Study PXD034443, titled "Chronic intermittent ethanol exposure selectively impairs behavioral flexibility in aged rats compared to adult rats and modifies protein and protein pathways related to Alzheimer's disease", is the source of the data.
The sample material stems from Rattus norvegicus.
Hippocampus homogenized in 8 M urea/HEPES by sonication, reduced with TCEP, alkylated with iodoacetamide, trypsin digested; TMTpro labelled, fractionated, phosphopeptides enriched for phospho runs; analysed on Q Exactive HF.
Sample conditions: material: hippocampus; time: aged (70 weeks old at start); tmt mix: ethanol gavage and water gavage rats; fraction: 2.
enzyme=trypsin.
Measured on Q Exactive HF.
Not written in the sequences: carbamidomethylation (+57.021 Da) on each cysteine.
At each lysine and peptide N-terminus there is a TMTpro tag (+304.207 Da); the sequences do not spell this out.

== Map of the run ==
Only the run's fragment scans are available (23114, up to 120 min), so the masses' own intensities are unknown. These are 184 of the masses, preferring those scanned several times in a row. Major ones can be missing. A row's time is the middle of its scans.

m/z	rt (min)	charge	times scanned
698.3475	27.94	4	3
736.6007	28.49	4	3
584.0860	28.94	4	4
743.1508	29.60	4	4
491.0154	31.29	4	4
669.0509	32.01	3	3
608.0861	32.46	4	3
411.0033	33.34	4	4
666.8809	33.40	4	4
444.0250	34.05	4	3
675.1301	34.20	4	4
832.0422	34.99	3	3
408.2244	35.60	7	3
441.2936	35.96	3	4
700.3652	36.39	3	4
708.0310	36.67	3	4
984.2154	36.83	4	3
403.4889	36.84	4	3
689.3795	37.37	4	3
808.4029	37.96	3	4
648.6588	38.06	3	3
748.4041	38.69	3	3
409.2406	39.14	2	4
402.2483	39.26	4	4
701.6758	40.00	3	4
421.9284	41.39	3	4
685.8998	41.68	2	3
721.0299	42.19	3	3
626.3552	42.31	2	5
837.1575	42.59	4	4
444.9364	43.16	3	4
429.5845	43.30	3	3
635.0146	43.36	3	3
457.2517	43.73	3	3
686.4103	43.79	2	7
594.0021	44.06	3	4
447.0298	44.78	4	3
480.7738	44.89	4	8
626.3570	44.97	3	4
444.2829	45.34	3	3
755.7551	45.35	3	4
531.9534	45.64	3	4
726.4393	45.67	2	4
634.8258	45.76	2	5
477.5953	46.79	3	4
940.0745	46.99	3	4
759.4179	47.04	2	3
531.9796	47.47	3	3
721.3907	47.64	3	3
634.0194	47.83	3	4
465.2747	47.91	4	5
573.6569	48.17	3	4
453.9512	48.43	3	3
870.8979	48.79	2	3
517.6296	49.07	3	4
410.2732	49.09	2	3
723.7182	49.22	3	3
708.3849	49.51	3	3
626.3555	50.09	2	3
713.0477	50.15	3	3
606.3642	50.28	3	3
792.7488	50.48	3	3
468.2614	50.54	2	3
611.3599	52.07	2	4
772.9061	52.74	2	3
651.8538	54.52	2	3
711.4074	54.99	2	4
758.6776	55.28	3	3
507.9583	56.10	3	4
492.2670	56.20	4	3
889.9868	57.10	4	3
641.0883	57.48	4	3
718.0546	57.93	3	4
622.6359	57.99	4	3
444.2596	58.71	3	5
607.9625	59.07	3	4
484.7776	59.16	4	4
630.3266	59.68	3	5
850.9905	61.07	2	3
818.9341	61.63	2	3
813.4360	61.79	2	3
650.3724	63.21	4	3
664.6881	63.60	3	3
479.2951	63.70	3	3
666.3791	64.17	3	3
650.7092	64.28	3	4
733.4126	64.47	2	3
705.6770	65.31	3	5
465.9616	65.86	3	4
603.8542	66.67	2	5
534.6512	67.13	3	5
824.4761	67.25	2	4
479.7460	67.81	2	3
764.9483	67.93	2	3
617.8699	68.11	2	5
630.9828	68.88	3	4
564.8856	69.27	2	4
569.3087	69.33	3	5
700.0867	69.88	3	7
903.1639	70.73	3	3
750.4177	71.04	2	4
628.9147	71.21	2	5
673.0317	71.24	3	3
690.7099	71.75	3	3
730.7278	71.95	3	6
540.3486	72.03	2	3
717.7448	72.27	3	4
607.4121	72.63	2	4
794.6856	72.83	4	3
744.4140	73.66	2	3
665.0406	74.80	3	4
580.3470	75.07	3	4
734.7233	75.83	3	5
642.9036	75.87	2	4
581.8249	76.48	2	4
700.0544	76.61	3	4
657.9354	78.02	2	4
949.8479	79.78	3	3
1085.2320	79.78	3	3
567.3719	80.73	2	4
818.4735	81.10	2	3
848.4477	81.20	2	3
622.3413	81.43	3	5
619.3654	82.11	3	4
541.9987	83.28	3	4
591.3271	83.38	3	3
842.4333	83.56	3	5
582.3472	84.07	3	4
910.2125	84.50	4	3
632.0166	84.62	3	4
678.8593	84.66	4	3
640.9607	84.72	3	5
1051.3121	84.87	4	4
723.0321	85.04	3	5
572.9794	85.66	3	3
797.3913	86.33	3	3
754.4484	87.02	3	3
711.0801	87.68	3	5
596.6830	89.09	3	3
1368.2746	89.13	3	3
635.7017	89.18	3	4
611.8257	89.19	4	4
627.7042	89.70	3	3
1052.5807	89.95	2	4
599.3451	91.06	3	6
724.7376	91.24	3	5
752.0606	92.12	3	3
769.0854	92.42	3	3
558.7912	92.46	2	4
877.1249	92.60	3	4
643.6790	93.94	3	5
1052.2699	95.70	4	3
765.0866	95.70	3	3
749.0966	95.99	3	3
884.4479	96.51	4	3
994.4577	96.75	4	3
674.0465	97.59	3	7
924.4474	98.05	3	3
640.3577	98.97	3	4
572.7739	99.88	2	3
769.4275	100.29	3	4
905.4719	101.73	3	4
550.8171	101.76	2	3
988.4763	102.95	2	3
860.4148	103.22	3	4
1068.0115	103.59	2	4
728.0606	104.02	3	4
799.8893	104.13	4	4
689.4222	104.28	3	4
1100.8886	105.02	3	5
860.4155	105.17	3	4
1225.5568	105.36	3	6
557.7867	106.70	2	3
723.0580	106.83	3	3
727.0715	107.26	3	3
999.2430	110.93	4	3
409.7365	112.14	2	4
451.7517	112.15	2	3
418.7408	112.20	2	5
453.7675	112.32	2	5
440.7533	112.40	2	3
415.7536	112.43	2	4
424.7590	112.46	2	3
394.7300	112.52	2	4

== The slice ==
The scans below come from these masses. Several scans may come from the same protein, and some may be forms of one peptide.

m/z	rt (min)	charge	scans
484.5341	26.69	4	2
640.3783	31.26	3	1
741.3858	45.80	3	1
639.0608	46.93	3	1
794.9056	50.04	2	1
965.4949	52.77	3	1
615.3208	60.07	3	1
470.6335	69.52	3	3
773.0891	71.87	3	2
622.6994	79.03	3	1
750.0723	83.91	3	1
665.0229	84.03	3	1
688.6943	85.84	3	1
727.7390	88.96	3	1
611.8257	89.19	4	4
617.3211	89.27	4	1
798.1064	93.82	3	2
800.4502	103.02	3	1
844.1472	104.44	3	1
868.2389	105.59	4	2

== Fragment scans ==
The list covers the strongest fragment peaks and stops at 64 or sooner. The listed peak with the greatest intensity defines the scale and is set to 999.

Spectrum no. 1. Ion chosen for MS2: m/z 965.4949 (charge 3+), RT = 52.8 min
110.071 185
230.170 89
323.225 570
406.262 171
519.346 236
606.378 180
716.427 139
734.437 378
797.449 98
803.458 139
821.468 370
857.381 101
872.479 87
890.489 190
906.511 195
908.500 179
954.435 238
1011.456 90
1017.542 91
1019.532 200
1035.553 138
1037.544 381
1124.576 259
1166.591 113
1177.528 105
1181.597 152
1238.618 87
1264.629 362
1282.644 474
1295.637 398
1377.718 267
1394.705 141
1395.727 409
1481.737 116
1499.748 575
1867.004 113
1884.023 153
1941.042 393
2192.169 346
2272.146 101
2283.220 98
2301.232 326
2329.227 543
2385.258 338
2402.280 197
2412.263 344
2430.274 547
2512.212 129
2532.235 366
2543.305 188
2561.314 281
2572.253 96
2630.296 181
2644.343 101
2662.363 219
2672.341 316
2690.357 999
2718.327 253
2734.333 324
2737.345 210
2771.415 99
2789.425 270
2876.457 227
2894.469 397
Annotation: no assignments
Call: unknown

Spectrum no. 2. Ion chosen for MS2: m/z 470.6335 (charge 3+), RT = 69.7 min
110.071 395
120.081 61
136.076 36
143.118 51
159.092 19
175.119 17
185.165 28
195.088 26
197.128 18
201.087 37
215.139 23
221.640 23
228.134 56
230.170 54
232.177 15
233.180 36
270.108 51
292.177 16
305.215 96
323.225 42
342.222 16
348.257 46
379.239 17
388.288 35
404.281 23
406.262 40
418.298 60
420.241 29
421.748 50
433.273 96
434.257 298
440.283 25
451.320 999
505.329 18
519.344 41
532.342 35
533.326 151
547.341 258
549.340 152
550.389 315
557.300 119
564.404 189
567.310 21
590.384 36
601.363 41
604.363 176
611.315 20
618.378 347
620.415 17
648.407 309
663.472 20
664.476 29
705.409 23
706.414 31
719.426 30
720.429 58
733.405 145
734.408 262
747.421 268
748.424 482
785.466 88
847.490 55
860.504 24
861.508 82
Annotation: y_1 +K (451.320) | y_2 +V (550.389) | y_3 +L (663.472) | b_1 +E (434.257) | b_2 +L (547.341) | b_3 +A (618.378) | b_4 +E (747.421) | b_5 +L (860.504) | a_1 (406.262) | a_2 (519.344) | a_3 (590.384) | a_4 (719.426) | cleaved tag (305.215)
Call: ELAELVK - probable

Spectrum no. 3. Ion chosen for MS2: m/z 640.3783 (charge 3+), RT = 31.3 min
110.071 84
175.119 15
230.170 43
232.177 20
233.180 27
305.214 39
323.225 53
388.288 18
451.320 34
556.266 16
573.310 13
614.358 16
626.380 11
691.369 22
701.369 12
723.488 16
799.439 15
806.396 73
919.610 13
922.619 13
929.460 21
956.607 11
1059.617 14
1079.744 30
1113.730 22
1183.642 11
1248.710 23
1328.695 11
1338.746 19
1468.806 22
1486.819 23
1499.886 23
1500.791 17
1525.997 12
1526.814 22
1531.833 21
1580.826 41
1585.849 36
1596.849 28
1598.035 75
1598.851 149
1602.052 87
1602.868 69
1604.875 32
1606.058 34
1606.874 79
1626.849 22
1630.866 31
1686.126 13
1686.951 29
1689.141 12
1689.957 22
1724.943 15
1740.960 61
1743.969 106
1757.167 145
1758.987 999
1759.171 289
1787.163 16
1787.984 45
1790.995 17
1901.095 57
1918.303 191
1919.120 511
Annotation: y_1 +K (451.320) | y_4 +MVK (1113.730) | y_7 +RDD (1499.886) | b_3 +DRD (691.369) | b_4 +D (806.396) | b_7 +MVK (1468.806) | parent (1919.120) | cleaved tag (305.214)
Call: DRDDMVKK - probable

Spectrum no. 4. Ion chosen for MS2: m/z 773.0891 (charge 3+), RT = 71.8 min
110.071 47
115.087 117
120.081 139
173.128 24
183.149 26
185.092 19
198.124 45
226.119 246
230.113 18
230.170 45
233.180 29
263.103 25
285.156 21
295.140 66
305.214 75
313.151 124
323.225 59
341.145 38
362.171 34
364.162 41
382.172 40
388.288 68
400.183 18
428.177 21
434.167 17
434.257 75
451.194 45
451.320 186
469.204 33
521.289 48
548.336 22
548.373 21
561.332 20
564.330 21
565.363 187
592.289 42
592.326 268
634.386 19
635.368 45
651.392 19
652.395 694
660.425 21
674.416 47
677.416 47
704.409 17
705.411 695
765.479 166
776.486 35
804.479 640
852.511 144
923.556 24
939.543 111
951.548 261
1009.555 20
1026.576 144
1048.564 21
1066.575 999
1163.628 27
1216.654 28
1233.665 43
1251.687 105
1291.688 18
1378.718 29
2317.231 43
Annotation: y_1 +K (451.320) | y_2 +N (565.363) | y_3 +S (652.395) | y_4 +I (765.479) | y_5 +S (852.511) | y_6 +S (939.543) | y_7 +S (1026.576) | y_9 +PQ (1251.687) | b_1 +E (434.257) | b_2 +S (521.289) | b_3 +A (592.326) | b_4 +L (705.411) | b_5 +V (804.479) | b_6 +F (951.548) | b_7 +D (1066.575) | b_8 +P (1163.628) | b_9 +Q (1291.688) | b_10 +S (1378.718) | y_2-NH3 (548.336) | y_3-H2O (634.386) | y_3-NH3 (635.368) | y_7-NH3 (1009.555) | b_7-H2O (1048.564) | a_3 (564.330) | a_4 (677.416) | a_5 (776.486) | a_6 (923.556) | internal PQ-CO (198.124) | internal PQ (226.119) | internal FD (263.103) | internal PQS-H2O (295.140) | internal PQS (313.151) | internal DPQ (341.145) | internal VFD (362.171) | internal PQSS (400.183) | internal DPQS (428.177) | imm(F) (120.081) | cleaved tag (305.214)
Call: ESALVFDPQSSSISNK - confident

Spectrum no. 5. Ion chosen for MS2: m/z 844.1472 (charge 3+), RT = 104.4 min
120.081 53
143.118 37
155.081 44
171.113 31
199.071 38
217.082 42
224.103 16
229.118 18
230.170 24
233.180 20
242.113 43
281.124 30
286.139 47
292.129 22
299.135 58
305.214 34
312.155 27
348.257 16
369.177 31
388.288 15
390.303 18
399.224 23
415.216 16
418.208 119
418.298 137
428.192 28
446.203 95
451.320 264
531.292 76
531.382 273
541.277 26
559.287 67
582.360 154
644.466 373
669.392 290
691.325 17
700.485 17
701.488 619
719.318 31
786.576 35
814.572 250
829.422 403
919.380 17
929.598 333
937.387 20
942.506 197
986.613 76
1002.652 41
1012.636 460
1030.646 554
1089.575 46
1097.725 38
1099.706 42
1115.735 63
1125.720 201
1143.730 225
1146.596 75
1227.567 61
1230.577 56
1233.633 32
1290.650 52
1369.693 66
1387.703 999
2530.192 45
Annotation: y_1 +K (451.320) | y_2 +M (582.360) | y_3 +S (669.392) | y_4 +C (829.422) | y_4(2+) (415.216) | y_5 +L (942.506) | y_6 +F (1089.575) | y_7 +G (1146.596) | y_8 +S (1233.633) | y_9 +G (1290.650) | y_10 +P (1387.703) | b_1 +L (418.298) | b_2 +L (531.382) | b_3 +L (644.466) | b_4 +G (701.488) | b_5 +L (814.572) | b_6 +D (929.598) | b_7 +T (1030.646) | b_8 +I (1143.730) | y_10-H2O (1369.693) | b_7-H2O (1012.636) | b_8-H2O (1125.720) | a_1 (390.303) | a_5 (786.576) | a_7 (1002.652) | a_8 (1115.735) | internal LG-CO (143.118) | internal PG (155.081) | internal LG (171.113) | internal DT-H2O (199.071) | internal DT (217.082) | internal PGS-H2O (224.103) | internal LD (229.118) | internal PGS (242.113) | internal GLD (286.139) | internal SGF (292.129) | internal PGSG (299.135) | internal LGLD (399.224) | internal PGSGF (446.203) | internal PGSGFL (559.287) | imm(F) (120.081) | cleaved tag (305.214)
Call: LLLGLDTIPGSGFLCSMK - confident

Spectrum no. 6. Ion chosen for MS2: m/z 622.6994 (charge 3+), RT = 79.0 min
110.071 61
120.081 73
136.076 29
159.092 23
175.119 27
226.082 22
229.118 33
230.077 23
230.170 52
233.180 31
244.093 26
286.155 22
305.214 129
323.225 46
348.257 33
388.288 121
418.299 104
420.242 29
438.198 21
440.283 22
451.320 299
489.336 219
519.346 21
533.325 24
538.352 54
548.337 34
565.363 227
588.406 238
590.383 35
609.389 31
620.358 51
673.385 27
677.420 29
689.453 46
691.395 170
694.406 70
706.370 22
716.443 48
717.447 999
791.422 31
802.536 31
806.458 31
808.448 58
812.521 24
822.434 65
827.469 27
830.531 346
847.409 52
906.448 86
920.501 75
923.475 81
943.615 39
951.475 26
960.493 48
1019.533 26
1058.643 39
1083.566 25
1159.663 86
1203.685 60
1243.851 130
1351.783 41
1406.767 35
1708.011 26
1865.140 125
Annotation: y_1 +K (451.320) | y_2 +N (565.363) | y_3 +E (694.406) | y_4 +N (808.448) | y_5 +D (923.475) | b_1 +L (418.299) | b_2 +A (489.336) | b_3 +V (588.406) | b_4 +E (717.447) | b_5 +I (830.531) | b_6 +L (943.615) | b_7 +D (1058.643) | y_2-NH3 (548.337) | y_4-NH3 (791.422) | y_5-NH3 (906.448) | y_6-NH3 (1019.533) | b_5-H2O (812.521) | a_4 (689.453) | a_5 (802.536) | internal NE-H2O (226.082) | internal VE (229.118) | internal DN (230.077) | internal NE (244.093) | cleaved tag (305.214)
Call: LAVEILDNENK - confident

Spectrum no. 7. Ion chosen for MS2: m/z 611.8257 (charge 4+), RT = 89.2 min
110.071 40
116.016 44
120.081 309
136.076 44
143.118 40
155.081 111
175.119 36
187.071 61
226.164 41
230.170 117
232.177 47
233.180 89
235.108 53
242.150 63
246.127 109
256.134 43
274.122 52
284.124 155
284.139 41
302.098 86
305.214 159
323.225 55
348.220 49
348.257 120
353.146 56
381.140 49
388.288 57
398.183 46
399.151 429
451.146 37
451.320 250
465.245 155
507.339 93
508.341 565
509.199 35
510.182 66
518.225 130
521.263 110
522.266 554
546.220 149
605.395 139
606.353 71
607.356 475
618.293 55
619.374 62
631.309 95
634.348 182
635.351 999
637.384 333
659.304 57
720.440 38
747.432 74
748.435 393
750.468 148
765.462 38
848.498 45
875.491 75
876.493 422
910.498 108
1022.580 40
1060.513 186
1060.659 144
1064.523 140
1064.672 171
Annotation: y_1 +K (451.320) | y_1(2+) (226.164) | y_2 +G (508.341) | y_3 +E (637.384) | y_4 +L (750.468) | y_5 +C (910.498) | b_1 +C (465.245) | b_2 +G (522.266) | b_3 +I (635.351) | b_4 +I (748.435) | b_5 +Q (876.493) | y_3-H2O (619.374) | a_3 (607.356) | a_4 (720.440) | a_5 (848.498) | internal PG (155.081) | internal GE (187.071) | internal IQ (242.150) | internal LC-CO (246.127) | internal LC (274.122) | internal PGE (284.124) | internal GED (302.098) | internal PGED (399.151) | internal PGEDF (546.220) | internal PGEDFL (659.304) | imm(F) (120.081) | cleaved tag (305.214)
Call: CGIIQPGEDFLCLEGK - confident

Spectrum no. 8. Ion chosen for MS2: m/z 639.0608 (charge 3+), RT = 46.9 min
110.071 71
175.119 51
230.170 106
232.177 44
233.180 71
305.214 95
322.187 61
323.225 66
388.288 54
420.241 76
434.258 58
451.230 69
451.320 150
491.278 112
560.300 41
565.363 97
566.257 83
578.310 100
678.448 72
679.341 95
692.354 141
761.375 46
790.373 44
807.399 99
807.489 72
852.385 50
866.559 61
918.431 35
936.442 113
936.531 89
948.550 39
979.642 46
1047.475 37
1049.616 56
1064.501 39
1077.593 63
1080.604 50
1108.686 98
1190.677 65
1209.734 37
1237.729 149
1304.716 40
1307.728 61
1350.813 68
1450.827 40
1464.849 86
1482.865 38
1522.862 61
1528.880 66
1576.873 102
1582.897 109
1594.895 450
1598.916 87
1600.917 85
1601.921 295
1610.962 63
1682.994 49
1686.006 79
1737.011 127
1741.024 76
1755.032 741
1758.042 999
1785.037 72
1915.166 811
Annotation: y_1 +K (451.320) | y_2 +N (565.363) | y_3 +L (678.448) | y_4 +E (807.489) | y_5 +E (936.531) | y_6 +I (1049.616) | b_1 +E (434.258) | b_2 +K (866.559) | b_3 +I (979.642) | b_4 +E (1108.686) | b_5 +E (1237.729) | b_6 +L (1350.813) | b_7 +N (1464.849) | a_5 (1209.734) | parent (1915.166) | cleaved tag (305.214)
Call: EKIEELNK - probable

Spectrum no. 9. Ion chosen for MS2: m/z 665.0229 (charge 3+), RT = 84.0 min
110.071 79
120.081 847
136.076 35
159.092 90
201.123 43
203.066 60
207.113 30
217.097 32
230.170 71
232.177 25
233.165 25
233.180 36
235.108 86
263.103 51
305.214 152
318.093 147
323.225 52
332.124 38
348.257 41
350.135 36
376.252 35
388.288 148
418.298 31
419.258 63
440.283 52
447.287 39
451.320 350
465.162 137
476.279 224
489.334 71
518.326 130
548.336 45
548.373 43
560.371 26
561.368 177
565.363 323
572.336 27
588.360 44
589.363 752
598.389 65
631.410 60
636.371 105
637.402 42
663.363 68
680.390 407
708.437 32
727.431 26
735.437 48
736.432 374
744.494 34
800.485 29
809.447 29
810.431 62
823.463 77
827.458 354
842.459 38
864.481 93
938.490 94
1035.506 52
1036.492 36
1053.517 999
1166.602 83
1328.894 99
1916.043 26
Annotation: y_1 +K (451.320) | y_2 +N (565.363) | y_3 +D (680.390) | y_4 +F (827.458) | b_1 +N (419.258) | b_2 +G (476.279) | b_3 +I (589.363) | b_4 +F (736.432) | b_5 +S (823.463) | b_6 +D (938.490) | b_7 +D (1053.517) | b_8 +I (1166.602) | y_2-NH3 (548.336) | y_3-NH3 (663.363) | y_4-H2O (809.447) | y_4-NH3 (810.431) | b_3-NH3 (572.336) | b_7-H2O (1035.506) | b_7-NH3 (1036.492) | a_3 (561.368) | a_4 (708.437) | internal SD (203.066) | internal FS-CO (207.113) | internal FS-H2O (217.097) | internal FS (235.108) | internal FD (263.103) | internal SDD (318.093) | internal FSD-H2O (332.124) | internal FSD (350.135) | internal FSDD (465.162) | imm(F) (120.081) | cleaved tag (305.214)
Call: NGIFSDDIFDNK - confident

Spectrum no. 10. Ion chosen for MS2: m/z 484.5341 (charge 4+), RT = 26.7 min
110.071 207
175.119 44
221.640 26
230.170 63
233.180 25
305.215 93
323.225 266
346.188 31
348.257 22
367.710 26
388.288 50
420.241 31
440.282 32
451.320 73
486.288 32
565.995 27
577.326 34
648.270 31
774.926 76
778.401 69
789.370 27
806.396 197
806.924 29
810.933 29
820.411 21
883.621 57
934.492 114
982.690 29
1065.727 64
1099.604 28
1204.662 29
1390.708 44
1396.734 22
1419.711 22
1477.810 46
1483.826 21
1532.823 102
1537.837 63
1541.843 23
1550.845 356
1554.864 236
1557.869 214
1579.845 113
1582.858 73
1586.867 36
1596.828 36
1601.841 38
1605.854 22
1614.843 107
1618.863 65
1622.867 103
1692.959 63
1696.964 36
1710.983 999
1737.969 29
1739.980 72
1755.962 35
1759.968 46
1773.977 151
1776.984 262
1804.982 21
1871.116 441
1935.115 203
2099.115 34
Annotation: y_1 +K (451.320) | y_2 +K (883.621) | y_3 +V (982.690) | b_1 +D (420.241) | b_3(2+) +RD (346.188) | b_4 +D (806.396) | y_4-CH4SO (1065.727) | b_4-NH3 (789.370) | a_4 (778.401) | parent (1935.115) | cleaved tag (305.215)
Call: DRDDM[Oxidation]VKK - probable

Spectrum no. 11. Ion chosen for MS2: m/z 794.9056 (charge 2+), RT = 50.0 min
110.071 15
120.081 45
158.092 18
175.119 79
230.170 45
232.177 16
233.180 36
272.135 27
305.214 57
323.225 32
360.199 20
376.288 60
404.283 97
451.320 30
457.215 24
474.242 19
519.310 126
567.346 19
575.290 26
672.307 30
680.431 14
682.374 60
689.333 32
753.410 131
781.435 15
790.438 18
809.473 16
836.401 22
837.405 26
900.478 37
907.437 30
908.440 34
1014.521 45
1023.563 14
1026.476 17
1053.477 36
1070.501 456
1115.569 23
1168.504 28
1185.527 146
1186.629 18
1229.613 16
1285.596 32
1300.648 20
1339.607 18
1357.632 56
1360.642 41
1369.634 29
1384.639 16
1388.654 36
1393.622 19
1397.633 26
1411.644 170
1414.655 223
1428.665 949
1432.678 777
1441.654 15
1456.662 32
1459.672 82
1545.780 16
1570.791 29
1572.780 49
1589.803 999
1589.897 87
Annotation: y_1 +R (175.119) | y_3 +AN (360.199) | y_4 +N (474.242) | y_5 +T (575.290) | y_6 +N (689.333) | y_7 +F (836.401) | y_8 +A (907.437) | y_9 +Y (1070.501) | y_10 +D (1185.527) | b_1 +V (404.283) | b_2 +D (519.310) | b_3 +Y (682.374) | b_4 +A (753.410) | b_5 +F (900.478) | b_6 +N (1014.521) | b_7 +T (1115.569) | b_8 +N (1229.613) | b_9 +A (1300.648) | y_1-NH3 (158.092) | y_2-NH3 (272.135) | y_4-NH3 (457.215) | y_6-NH3 (672.307) | y_9-NH3 (1053.477) | y_10-NH3 (1168.504) | a_1 (376.288) | imm(F) (120.081) | cleaved tag (305.214) | y_8 M+1 (908.440)
Call: VDYAFNTNANR - confident

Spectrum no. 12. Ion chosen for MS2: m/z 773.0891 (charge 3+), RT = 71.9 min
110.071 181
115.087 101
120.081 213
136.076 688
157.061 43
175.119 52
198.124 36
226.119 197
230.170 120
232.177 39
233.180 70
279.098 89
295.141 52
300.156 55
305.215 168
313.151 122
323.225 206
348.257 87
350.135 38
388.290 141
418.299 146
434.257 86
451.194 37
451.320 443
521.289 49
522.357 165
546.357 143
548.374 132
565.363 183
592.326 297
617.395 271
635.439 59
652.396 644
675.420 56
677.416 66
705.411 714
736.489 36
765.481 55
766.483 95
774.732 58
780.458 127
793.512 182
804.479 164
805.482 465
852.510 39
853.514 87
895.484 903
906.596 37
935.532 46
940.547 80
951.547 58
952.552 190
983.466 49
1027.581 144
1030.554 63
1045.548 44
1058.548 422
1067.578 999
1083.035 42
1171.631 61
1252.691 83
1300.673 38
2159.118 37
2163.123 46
Same precursor as scan 4 and at about the same time. The peaks in common include scan 4's b_4, b_5, b_6, y_1, y_2, y_3, y_4 and y_5.
Annotation: y_1 +K (451.320) | y_2 +N (565.363) | y_3 +S (652.396) | y_4 +I (765.481) | y_5 +S (852.510) | b_1 +E (434.257) | b_2 +S (521.289) | b_3 +A (592.326) | b_4 +L (705.411) | b_5 +V (804.479) | b_6 +F (951.547) | a_4 (677.416) | internal PQS-H2O (295.141) | internal PQS (313.151) | imm(F) (120.081) | cleaved tag (305.215)
Call: ESALVFDPQSSSISNK - confident

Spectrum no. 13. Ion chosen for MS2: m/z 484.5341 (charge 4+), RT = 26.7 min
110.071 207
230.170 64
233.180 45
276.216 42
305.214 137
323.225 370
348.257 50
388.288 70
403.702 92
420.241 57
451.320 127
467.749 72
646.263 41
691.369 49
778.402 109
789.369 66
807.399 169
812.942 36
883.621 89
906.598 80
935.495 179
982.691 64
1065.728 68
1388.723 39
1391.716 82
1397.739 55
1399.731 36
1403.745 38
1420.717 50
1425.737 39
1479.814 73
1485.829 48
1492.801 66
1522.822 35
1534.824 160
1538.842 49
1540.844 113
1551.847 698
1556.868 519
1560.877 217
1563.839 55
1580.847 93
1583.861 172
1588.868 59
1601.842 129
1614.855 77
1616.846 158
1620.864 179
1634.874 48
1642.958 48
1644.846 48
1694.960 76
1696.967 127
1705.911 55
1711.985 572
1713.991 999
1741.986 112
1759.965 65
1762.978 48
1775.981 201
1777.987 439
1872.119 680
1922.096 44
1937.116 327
Same precursor as scan 10 and at about the same time. Shared peaks include scan 10's b_1, y_1, y_2 and y_3.
Annotation: y_1 +K (451.320) | y_2 +K (883.621) | y_3 +V (982.691) | b_1 +D (420.241) | b_3 +RD (691.369) | b_4(2+) +D (403.702) | y_4-CH4SO (1065.728) | b_4-NH3 (789.369) | cleaved tag (305.214)
Call: DRDDM[Oxidation]VKK - probable

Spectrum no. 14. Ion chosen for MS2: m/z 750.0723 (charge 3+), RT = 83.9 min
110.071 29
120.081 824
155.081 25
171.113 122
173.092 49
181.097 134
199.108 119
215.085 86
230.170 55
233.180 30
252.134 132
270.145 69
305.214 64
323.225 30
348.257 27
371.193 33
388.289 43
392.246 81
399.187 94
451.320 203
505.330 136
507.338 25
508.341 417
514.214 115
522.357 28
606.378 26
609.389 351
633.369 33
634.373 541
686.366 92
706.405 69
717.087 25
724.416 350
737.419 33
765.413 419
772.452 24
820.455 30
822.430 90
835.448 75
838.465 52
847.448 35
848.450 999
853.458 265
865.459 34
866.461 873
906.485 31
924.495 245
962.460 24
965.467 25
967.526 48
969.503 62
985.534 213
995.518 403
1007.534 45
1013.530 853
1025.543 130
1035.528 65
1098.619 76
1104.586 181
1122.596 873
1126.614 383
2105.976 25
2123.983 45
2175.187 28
Annotation: y_1 +K (451.320) | y_2 +G (508.341) | y_3 +T (609.389) | y_4 +D (724.416) | y_5 +E (853.458) | y_6 +A (924.495) | y_7 +T (1025.543) | y_8 +P (1122.596) | b_1 +S (392.246) | b_2 +L (505.330) | b_3 +E (634.373) | b_4 +M (765.413) | b_5 +T (866.461) | b_6 +F (1013.530) | b_7 +I (1126.614) | y_4-H2O (706.405) | y_5-H2O (835.448) | y_6-H2O (906.485) | y_7-H2O (1007.534) | y_8-H2O (1104.586) | b_5-H2O (848.450) | b_6-H2O (995.518) | a_3 (606.378) | a_4 (737.419) | a_5 (838.465) | a_6 (985.534) | a_7 (1098.619) | internal TA-H2O (155.081) | internal PT-CO (171.113) | internal TA (173.092) | internal PT-H2O (181.097) | internal PT (199.108) | internal PTA-H2O (252.134) | internal PTA (270.145) | internal PTAE (399.187) | internal PTAED (514.214) | imm(F) (120.081) | cleaved tag (305.214)
Call: SLEMTFIPTAEDTGK - confident

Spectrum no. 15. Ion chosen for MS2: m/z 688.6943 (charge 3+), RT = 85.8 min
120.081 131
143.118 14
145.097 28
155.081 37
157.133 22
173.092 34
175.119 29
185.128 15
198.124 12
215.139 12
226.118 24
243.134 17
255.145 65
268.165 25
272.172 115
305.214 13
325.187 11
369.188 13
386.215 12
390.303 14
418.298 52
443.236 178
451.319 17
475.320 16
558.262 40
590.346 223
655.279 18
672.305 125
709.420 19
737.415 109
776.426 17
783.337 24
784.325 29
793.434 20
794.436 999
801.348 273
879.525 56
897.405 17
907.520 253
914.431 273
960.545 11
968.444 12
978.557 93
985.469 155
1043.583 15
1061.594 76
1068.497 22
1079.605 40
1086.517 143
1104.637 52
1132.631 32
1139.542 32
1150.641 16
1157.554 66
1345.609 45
Annotation: y_1 +R (175.119) | y_2 +P (272.172) | y_3 +N (386.215) | y_4 +G (443.236) | y_5 +D (558.262) | y_6 +N (672.305) | y_7 +E (801.348) | y_8 +L (914.431) | y_9 +A (985.469) | y_10 +T (1086.517) | y_11 +A (1157.554) | b_1 +I (418.298) | b_2 +G (475.320) | b_3 +D (590.346) | b_4 +F (737.415) | b_5 +G (794.436) | b_6 +L (907.520) | b_7 +A (978.557) | b_8 +T (1079.605) | b_9 +A (1150.641) | y_2-NH3 (255.145) | y_3-NH3 (369.188) | y_6-NH3 (655.279) | y_7-H2O (783.337) | y_7-NH3 (784.325) | y_8-NH3 (897.405) | y_9-NH3 (968.444) | y_10-H2O (1068.497) | y_11-H2O (1139.542) | b_5-H2O (776.426) | b_7-H2O (960.545) | b_8-H2O (1061.594) | b_9-H2O (1132.631) | a_1 (390.303) | a_4 (709.420) | a_6 (879.525) | internal AT-CO (145.097) | internal AT-H2O (155.081) | internal LA-CO (157.133) | internal AT (173.092) | internal LA (185.128) | internal LE-CO (215.139) | internal LE (243.134) | imm(F) (120.081) | cleaved tag (305.214)
Call: IGDFGLATALENDGNPR - confident

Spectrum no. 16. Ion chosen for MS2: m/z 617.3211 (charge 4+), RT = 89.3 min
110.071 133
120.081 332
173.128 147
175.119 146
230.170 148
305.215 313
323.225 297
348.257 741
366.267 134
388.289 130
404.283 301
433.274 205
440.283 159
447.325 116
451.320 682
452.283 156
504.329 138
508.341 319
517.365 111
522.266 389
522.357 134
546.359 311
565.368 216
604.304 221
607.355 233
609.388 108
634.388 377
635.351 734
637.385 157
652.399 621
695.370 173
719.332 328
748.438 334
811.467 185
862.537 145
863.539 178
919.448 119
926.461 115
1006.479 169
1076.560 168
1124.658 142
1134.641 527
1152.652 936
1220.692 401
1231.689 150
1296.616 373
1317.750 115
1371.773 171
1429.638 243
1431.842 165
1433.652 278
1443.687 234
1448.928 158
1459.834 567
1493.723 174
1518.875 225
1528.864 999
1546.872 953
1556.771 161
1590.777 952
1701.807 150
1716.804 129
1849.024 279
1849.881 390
Relative to scan 7, this peptide measures about 21.98 Da heavier. Shared peaks include that scan's b_2, b_3, b_4, y_1, y_2 and y_3.
Annotation: y_1 +K (451.320) | y_2 +G (508.341) | y_3 +E (637.385) | y_10 (1493.723) | y_11 +P (1590.777) | b_2 +CG (522.266) | b_3 +I (635.351) | b_4 +I (748.438) | b_9 (1296.616) | b_10 +F (1443.687) | b_11 +L (1556.771) | b_12 +C (1716.804) | y_12-NH3 (1701.807) | a_3 (607.355) | imm(F) (120.081) | cleaved tag (305.215)
Call: CGIIQPGEDFLCLEGK and a sodium ion in place of a proton (+21.982 Da), position not fixed by the fragments - probable

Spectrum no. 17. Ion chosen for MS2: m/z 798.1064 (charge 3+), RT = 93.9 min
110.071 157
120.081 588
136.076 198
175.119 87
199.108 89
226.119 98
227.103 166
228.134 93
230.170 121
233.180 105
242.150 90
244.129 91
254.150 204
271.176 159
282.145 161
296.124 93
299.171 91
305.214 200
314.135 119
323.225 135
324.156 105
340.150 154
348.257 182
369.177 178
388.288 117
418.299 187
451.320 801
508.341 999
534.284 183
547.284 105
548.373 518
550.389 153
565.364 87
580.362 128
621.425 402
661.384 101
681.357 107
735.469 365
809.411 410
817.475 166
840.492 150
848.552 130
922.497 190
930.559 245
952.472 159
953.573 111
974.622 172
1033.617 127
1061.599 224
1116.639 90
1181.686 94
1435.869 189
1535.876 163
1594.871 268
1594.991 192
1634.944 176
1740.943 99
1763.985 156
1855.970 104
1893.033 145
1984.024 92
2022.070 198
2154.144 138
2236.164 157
Annotation: no assignments
Call: no reliable match

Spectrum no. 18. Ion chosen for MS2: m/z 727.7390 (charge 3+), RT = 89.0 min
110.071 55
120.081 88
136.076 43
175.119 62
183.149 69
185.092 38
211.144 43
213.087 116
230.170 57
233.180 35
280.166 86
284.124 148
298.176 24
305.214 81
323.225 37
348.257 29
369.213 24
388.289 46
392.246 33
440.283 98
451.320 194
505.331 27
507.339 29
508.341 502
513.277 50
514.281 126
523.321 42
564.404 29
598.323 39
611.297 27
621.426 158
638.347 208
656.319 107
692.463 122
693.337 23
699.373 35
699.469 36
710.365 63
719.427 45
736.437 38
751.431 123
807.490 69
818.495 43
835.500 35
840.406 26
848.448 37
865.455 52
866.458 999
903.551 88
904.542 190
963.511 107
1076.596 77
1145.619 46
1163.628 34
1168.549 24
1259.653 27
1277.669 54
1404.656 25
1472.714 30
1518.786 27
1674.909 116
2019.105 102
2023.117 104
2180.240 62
Annotation: y_1 +K (451.320) | y_2 +G (508.341) | y_3 +I (621.426) | y_4 +A (692.463) | y_5 +D (807.490) | y_6 +P (904.542) | b_2 +FA (523.321) | b_3 +D (638.347) | b_4 +L (751.431) | b_5 +D (866.458) | b_6 +P (963.511) | b_7 +L (1076.596) | b_8 +S (1163.628) | b_9 +N (1277.669) | b_5-H2O (848.448) | b_8-H2O (1145.619) | b_9-H2O (1259.653) | b_11-NH3 (1472.714) | internal PL-CO (183.149) | internal DP-CO (185.092) | internal PL (211.144) | internal DP (213.087) | internal PLS-H2O (280.166) | internal PDA (284.124) | internal PLS (298.176) | imm(F) (120.081) | cleaved tag (305.214)
Call: FADLDPLSNPDAIGK - confident

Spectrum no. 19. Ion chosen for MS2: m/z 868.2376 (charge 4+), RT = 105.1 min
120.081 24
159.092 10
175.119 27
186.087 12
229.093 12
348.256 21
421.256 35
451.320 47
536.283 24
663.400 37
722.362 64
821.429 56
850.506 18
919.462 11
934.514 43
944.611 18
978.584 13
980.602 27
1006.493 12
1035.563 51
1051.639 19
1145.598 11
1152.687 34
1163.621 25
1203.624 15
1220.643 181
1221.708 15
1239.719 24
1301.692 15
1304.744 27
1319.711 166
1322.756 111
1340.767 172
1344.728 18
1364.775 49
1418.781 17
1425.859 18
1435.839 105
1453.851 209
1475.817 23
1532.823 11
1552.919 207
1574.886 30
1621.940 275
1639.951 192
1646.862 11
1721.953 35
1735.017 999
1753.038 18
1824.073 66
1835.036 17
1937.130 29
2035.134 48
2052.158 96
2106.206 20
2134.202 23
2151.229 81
Annotation: y_1 +R (175.119) | y_3 +FV (421.256) | y_4 +D (536.283) | y_5 +W (722.362) | y_6 +V (821.429) | y_7 +L (934.514) | y_8 +T (1035.563) | y_9 +Q (1163.621) | y_10 +G (1220.643) | y_11 +V (1319.711) | y_12 +V (1418.781) | y_13 +N (1532.823) | y_14 +N (1646.862) | b_3 +KQD (980.602) | b_4 +A (1051.639) | b_5 +T (1152.687) | b_6 +S (1239.719) | b_7 +T (1340.767) | b_8 +I (1453.851) | b_9 +V (1552.919) | b_10 +S (1639.951) | b_11 +I (1753.038) | b_12 +A (1824.073) | b_14 +NN (2052.158) | b_15 +V (2151.229) | y_10-NH3 (1203.624) | y_11-H2O (1301.692) | b_6-H2O (1221.708) | b_7-H2O (1322.756) | b_8-H2O (1435.839) | b_10-H2O (1621.940) | b_11-H2O (1735.017) | b_14-NH3 (2035.134) | b_15-NH3 (2134.202) | a_8 (1425.859) | internal AN (186.087) | internal NN (229.093) | imm(F) (120.081) | imm(W) (159.092)
Call: KQDATSTIVSIANNVVGQTLVWDFVR - confident

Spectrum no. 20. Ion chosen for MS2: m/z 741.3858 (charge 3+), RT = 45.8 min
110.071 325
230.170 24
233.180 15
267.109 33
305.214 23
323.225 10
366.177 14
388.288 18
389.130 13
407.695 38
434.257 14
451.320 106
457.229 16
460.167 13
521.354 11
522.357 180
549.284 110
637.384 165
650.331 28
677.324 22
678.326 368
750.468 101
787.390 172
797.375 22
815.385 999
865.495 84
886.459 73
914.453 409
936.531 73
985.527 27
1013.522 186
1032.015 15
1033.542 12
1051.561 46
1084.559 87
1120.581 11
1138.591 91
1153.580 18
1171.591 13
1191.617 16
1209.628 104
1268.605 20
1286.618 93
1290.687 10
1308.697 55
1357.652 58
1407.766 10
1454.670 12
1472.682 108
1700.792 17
Annotation: y_1 +K (451.320) | y_2 +A (522.357) | y_3 +D (637.384) | y_4 +L (750.468) | y_5 +D (865.495) | y_6 +A (936.531) | y_7 +D (1051.561) | y_8 +S (1138.591) | y_9 +A (1209.628) | y_10 +V (1308.697) | y_11 +V (1407.766) | b_1 +E (434.257) | b_2 +D (549.284) | b_3 +E (678.326) | b_4 +H (815.385) | b_5 +V (914.453) | b_6 +V (1013.522) | b_7 +A (1084.559) | b_8 +S (1171.591) | b_9 +D (1286.618) | b_10 +A (1357.652) | b_11 +D (1472.682) | b_13 +LD (1700.792) | y_7-H2O (1033.542) | y_8-H2O (1120.581) | y_9-H2O (1191.617) | y_10-H2O (1290.687) | b_4-H2O (797.375) | b_8-H2O (1153.580) | b_9-H2O (1268.605) | b_11-H2O (1454.670) | a_3 (650.331) | a_4 (787.390) | a_5 (886.459) | a_6 (985.527) | internal EH (267.109) | internal EHV (366.177) | internal SDAD (389.130) | imm(H) (110.071) | cleaved tag (305.214)
Call: EDEHVVASDADLDAK - confident

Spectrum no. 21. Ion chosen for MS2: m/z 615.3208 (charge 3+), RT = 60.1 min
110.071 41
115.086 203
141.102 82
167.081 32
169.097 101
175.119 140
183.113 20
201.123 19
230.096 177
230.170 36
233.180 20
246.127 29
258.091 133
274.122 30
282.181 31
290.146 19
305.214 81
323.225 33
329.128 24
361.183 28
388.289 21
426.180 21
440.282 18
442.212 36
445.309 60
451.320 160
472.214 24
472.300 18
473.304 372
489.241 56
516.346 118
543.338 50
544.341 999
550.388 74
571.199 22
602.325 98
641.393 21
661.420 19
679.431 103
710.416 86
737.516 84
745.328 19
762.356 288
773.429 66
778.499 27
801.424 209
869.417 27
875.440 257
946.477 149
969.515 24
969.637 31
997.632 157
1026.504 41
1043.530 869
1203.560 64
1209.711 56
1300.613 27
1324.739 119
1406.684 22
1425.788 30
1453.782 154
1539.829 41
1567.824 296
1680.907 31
Annotation: y_1 +R (175.119) | y_2 +D (290.146) | y_3 +A (361.183) | y_4 +Q (489.241) | y_5 +L (602.325) | y_6 +C (762.356) | y_7 +L (875.440) | y_8 +A (946.477) | y_9 +P (1043.530) | y_10 +C (1203.560) | y_11 +P (1300.613) | b_2 +PA (473.304) | b_3 +A (544.341) | b_4 +P (641.393) | b_5 +C (801.424) | b_7 +PA (969.515) | y_4-NH3 (472.214) | y_6-NH3 (745.328) | y_9-NH3 (1026.504) | a_2 (445.309) | a_3 (516.346) | a_5 (773.429) | internal AP-CO (141.102) | internal AP (169.097) | internal PC-CO (230.096) | internal LC-CO (246.127) | internal PC (258.091) | internal LC (274.122) | internal PAL (282.181) | internal APC (329.128) | internal APCP (426.180) | internal CPAL (442.212) | cleaved tag (305.214)
Call: PAAPCPALCLQADR - confident

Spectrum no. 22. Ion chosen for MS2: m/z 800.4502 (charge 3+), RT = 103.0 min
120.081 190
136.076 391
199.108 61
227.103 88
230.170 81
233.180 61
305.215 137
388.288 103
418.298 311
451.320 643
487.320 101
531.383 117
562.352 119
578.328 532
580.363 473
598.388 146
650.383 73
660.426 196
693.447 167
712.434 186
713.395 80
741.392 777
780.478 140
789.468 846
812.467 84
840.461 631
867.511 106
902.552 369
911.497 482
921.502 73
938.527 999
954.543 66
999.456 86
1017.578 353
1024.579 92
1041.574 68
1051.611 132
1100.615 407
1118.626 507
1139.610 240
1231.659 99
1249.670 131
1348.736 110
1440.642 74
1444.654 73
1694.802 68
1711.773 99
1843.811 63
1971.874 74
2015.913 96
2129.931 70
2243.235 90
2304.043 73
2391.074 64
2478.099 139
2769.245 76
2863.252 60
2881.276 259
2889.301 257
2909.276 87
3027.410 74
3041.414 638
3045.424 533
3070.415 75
Annotation: y_1 +K (451.320) | y_2 +F (598.388) | y_3 +N (712.434) | y_5 +PE (938.527) | y_6 +L (1051.611) | b_1 +I (418.298) | b_2 +L (531.383) | b_3 +E (660.426) | b_4 +E (789.468) | b_5 +I (902.552) | b_6 +D (1017.578) | b_7 +T (1118.626) | b_8 +M (1249.670) | b_9 +V (1348.736) | y_5-NH3 (921.502) | b_7-H2O (1100.615) | b_8-H2O (1231.659) | internal PE-CO (199.108) | internal PE (227.103) | imm(F) (120.081) | cleaved tag (305.215)
Call: ILEEIDTMVLPENFK - confident

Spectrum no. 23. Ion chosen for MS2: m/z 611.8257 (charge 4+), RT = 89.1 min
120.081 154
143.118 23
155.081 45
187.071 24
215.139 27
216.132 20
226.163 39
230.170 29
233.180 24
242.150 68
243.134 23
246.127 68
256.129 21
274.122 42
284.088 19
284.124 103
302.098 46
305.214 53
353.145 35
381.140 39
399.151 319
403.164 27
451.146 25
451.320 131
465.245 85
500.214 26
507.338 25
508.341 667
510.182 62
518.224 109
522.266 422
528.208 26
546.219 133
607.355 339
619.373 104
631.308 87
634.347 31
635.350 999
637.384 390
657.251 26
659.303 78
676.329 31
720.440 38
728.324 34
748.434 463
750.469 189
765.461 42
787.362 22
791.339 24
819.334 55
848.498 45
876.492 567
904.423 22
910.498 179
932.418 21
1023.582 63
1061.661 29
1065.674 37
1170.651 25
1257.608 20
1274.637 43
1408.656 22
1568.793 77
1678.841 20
The same precursor as scan 7 and at about the same time. Recurring here: that scan's b_4, b_5, y_1, y_1(2+), y_2, y_3, y_4 and y_5.
Annotation: y_1 +K (451.320) | y_1(2+) (226.163) | y_2 +G (508.341) | y_3 +E (637.384) | y_4 +L (750.469) | y_5 +C (910.498) | y_6 +L (1023.582) | y_7 +F (1170.651) | y_11 (1568.793) | b_1 +C (465.245) | b_2 +G (522.266) | b_3 +I (635.350) | b_4 +I (748.434) | b_5 +Q (876.492) | b_9 (1274.637) | y_3-H2O (619.373) | y_12-H2O (1678.841) | b_9-NH3 (1257.608) | a_3 (607.355) | a_4 (720.440) | a_5 (848.498) | internal PG (155.081) | internal GE (187.071) | internal LE-CO (215.139) | internal IQ (242.150) | internal LE (243.134) | internal LC-CO (246.127) | internal LC (274.122) | internal GED-H2O (284.088) | internal PGE (284.124) | internal GED (302.098) | internal PGED (399.151) | internal CLE (403.164) | internal PGEDF (546.219) | internal PGEDFL (659.303) | imm(F) (120.081) | cleaved tag (305.214)
Call: CGIIQPGEDFLCLEGK - confident

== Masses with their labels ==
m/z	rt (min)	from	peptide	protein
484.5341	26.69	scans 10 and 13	DRDDM[Oxidation]VKK	Atp2b3
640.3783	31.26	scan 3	DRDDMVKK	Atp2b3
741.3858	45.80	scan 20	EDEHVVASDADLDAK	Ica1
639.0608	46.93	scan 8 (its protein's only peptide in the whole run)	EKIEELNK	Ankrd17 (rests on one peptide)
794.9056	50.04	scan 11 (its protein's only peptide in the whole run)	VDYAFNTNANR	Adgrl1 (rests on one peptide)
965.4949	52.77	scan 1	unknown	-
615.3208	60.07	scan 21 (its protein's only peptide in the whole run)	PAAPCPALCLQADR	Prr7 (rests on one peptide)
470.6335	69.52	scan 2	ELAELVK	Kcnt2
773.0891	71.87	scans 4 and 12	ESALVFDPQSSSISNK	Anpep
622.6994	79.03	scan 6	LAVEILDNENK	Eif2ak2
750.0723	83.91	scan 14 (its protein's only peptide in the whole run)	SLEMTFIPTAEDTGK	Vcam1 (rests on one peptide)
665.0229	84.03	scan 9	NGIFSDDIFDNK	Eif2ak2
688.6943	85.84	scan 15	IGDFGLATALENDGNPR	Eif2ak2
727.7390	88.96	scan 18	FADLDPLSNPDAIGK	Ica1
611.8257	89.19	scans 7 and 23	CGIIQPGEDFLCLEGK	Atp2b3
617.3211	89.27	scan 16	CGIIQPGEDFLCLEGK with a sodium ion in place of a proton (+21.982 Da); the site is not settled	Atp2b3
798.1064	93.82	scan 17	unknown	-
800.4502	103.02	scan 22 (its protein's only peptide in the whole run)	ILEEIDTMVLPENFK	Bag1 (rests on one peptide)
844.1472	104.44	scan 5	LLLGLDTIPGSGFLCSMK	Kcnt2
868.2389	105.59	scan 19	KQDATSTIVSIANNVVGQTLVWDFVR	Anpep

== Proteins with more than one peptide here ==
- Scans 2 and 5: 2 peptides of Potassium channel subfamily T member 2 (Kcnt2, Q6UVM4). These scans cover residues 919-936 and 1058-1064 of its 1142 residues.
- Scans 3, 7, 10, 13, 16 and 23: 2 peptides of Plasma membrane calcium-transporting ATPase 3 (Atp2b3, Q64568). These scans cover residues 626-633 and 719-734 of its 1258 residues.
- Scans 4, 12 and 19: 2 peptides of Aminopeptidase N (Anpep, P15684). These scans cover residues 363-378 and 855-880 of its 965 residues.
- Scans 6, 9 and 15: 3 peptides of Interferon-induced, double-stranded RNA-activated protein kinase (Eif2ak2, Q63184). These scans cover residues 69-79, 389-405 and 461-472 of its 513 residues.
- Scans 18 and 20: 2 peptides of Islet cell autoantigen 1 (Ica1, Q63054). These scans cover residues 44-58 and 456-470 of its 480 residues.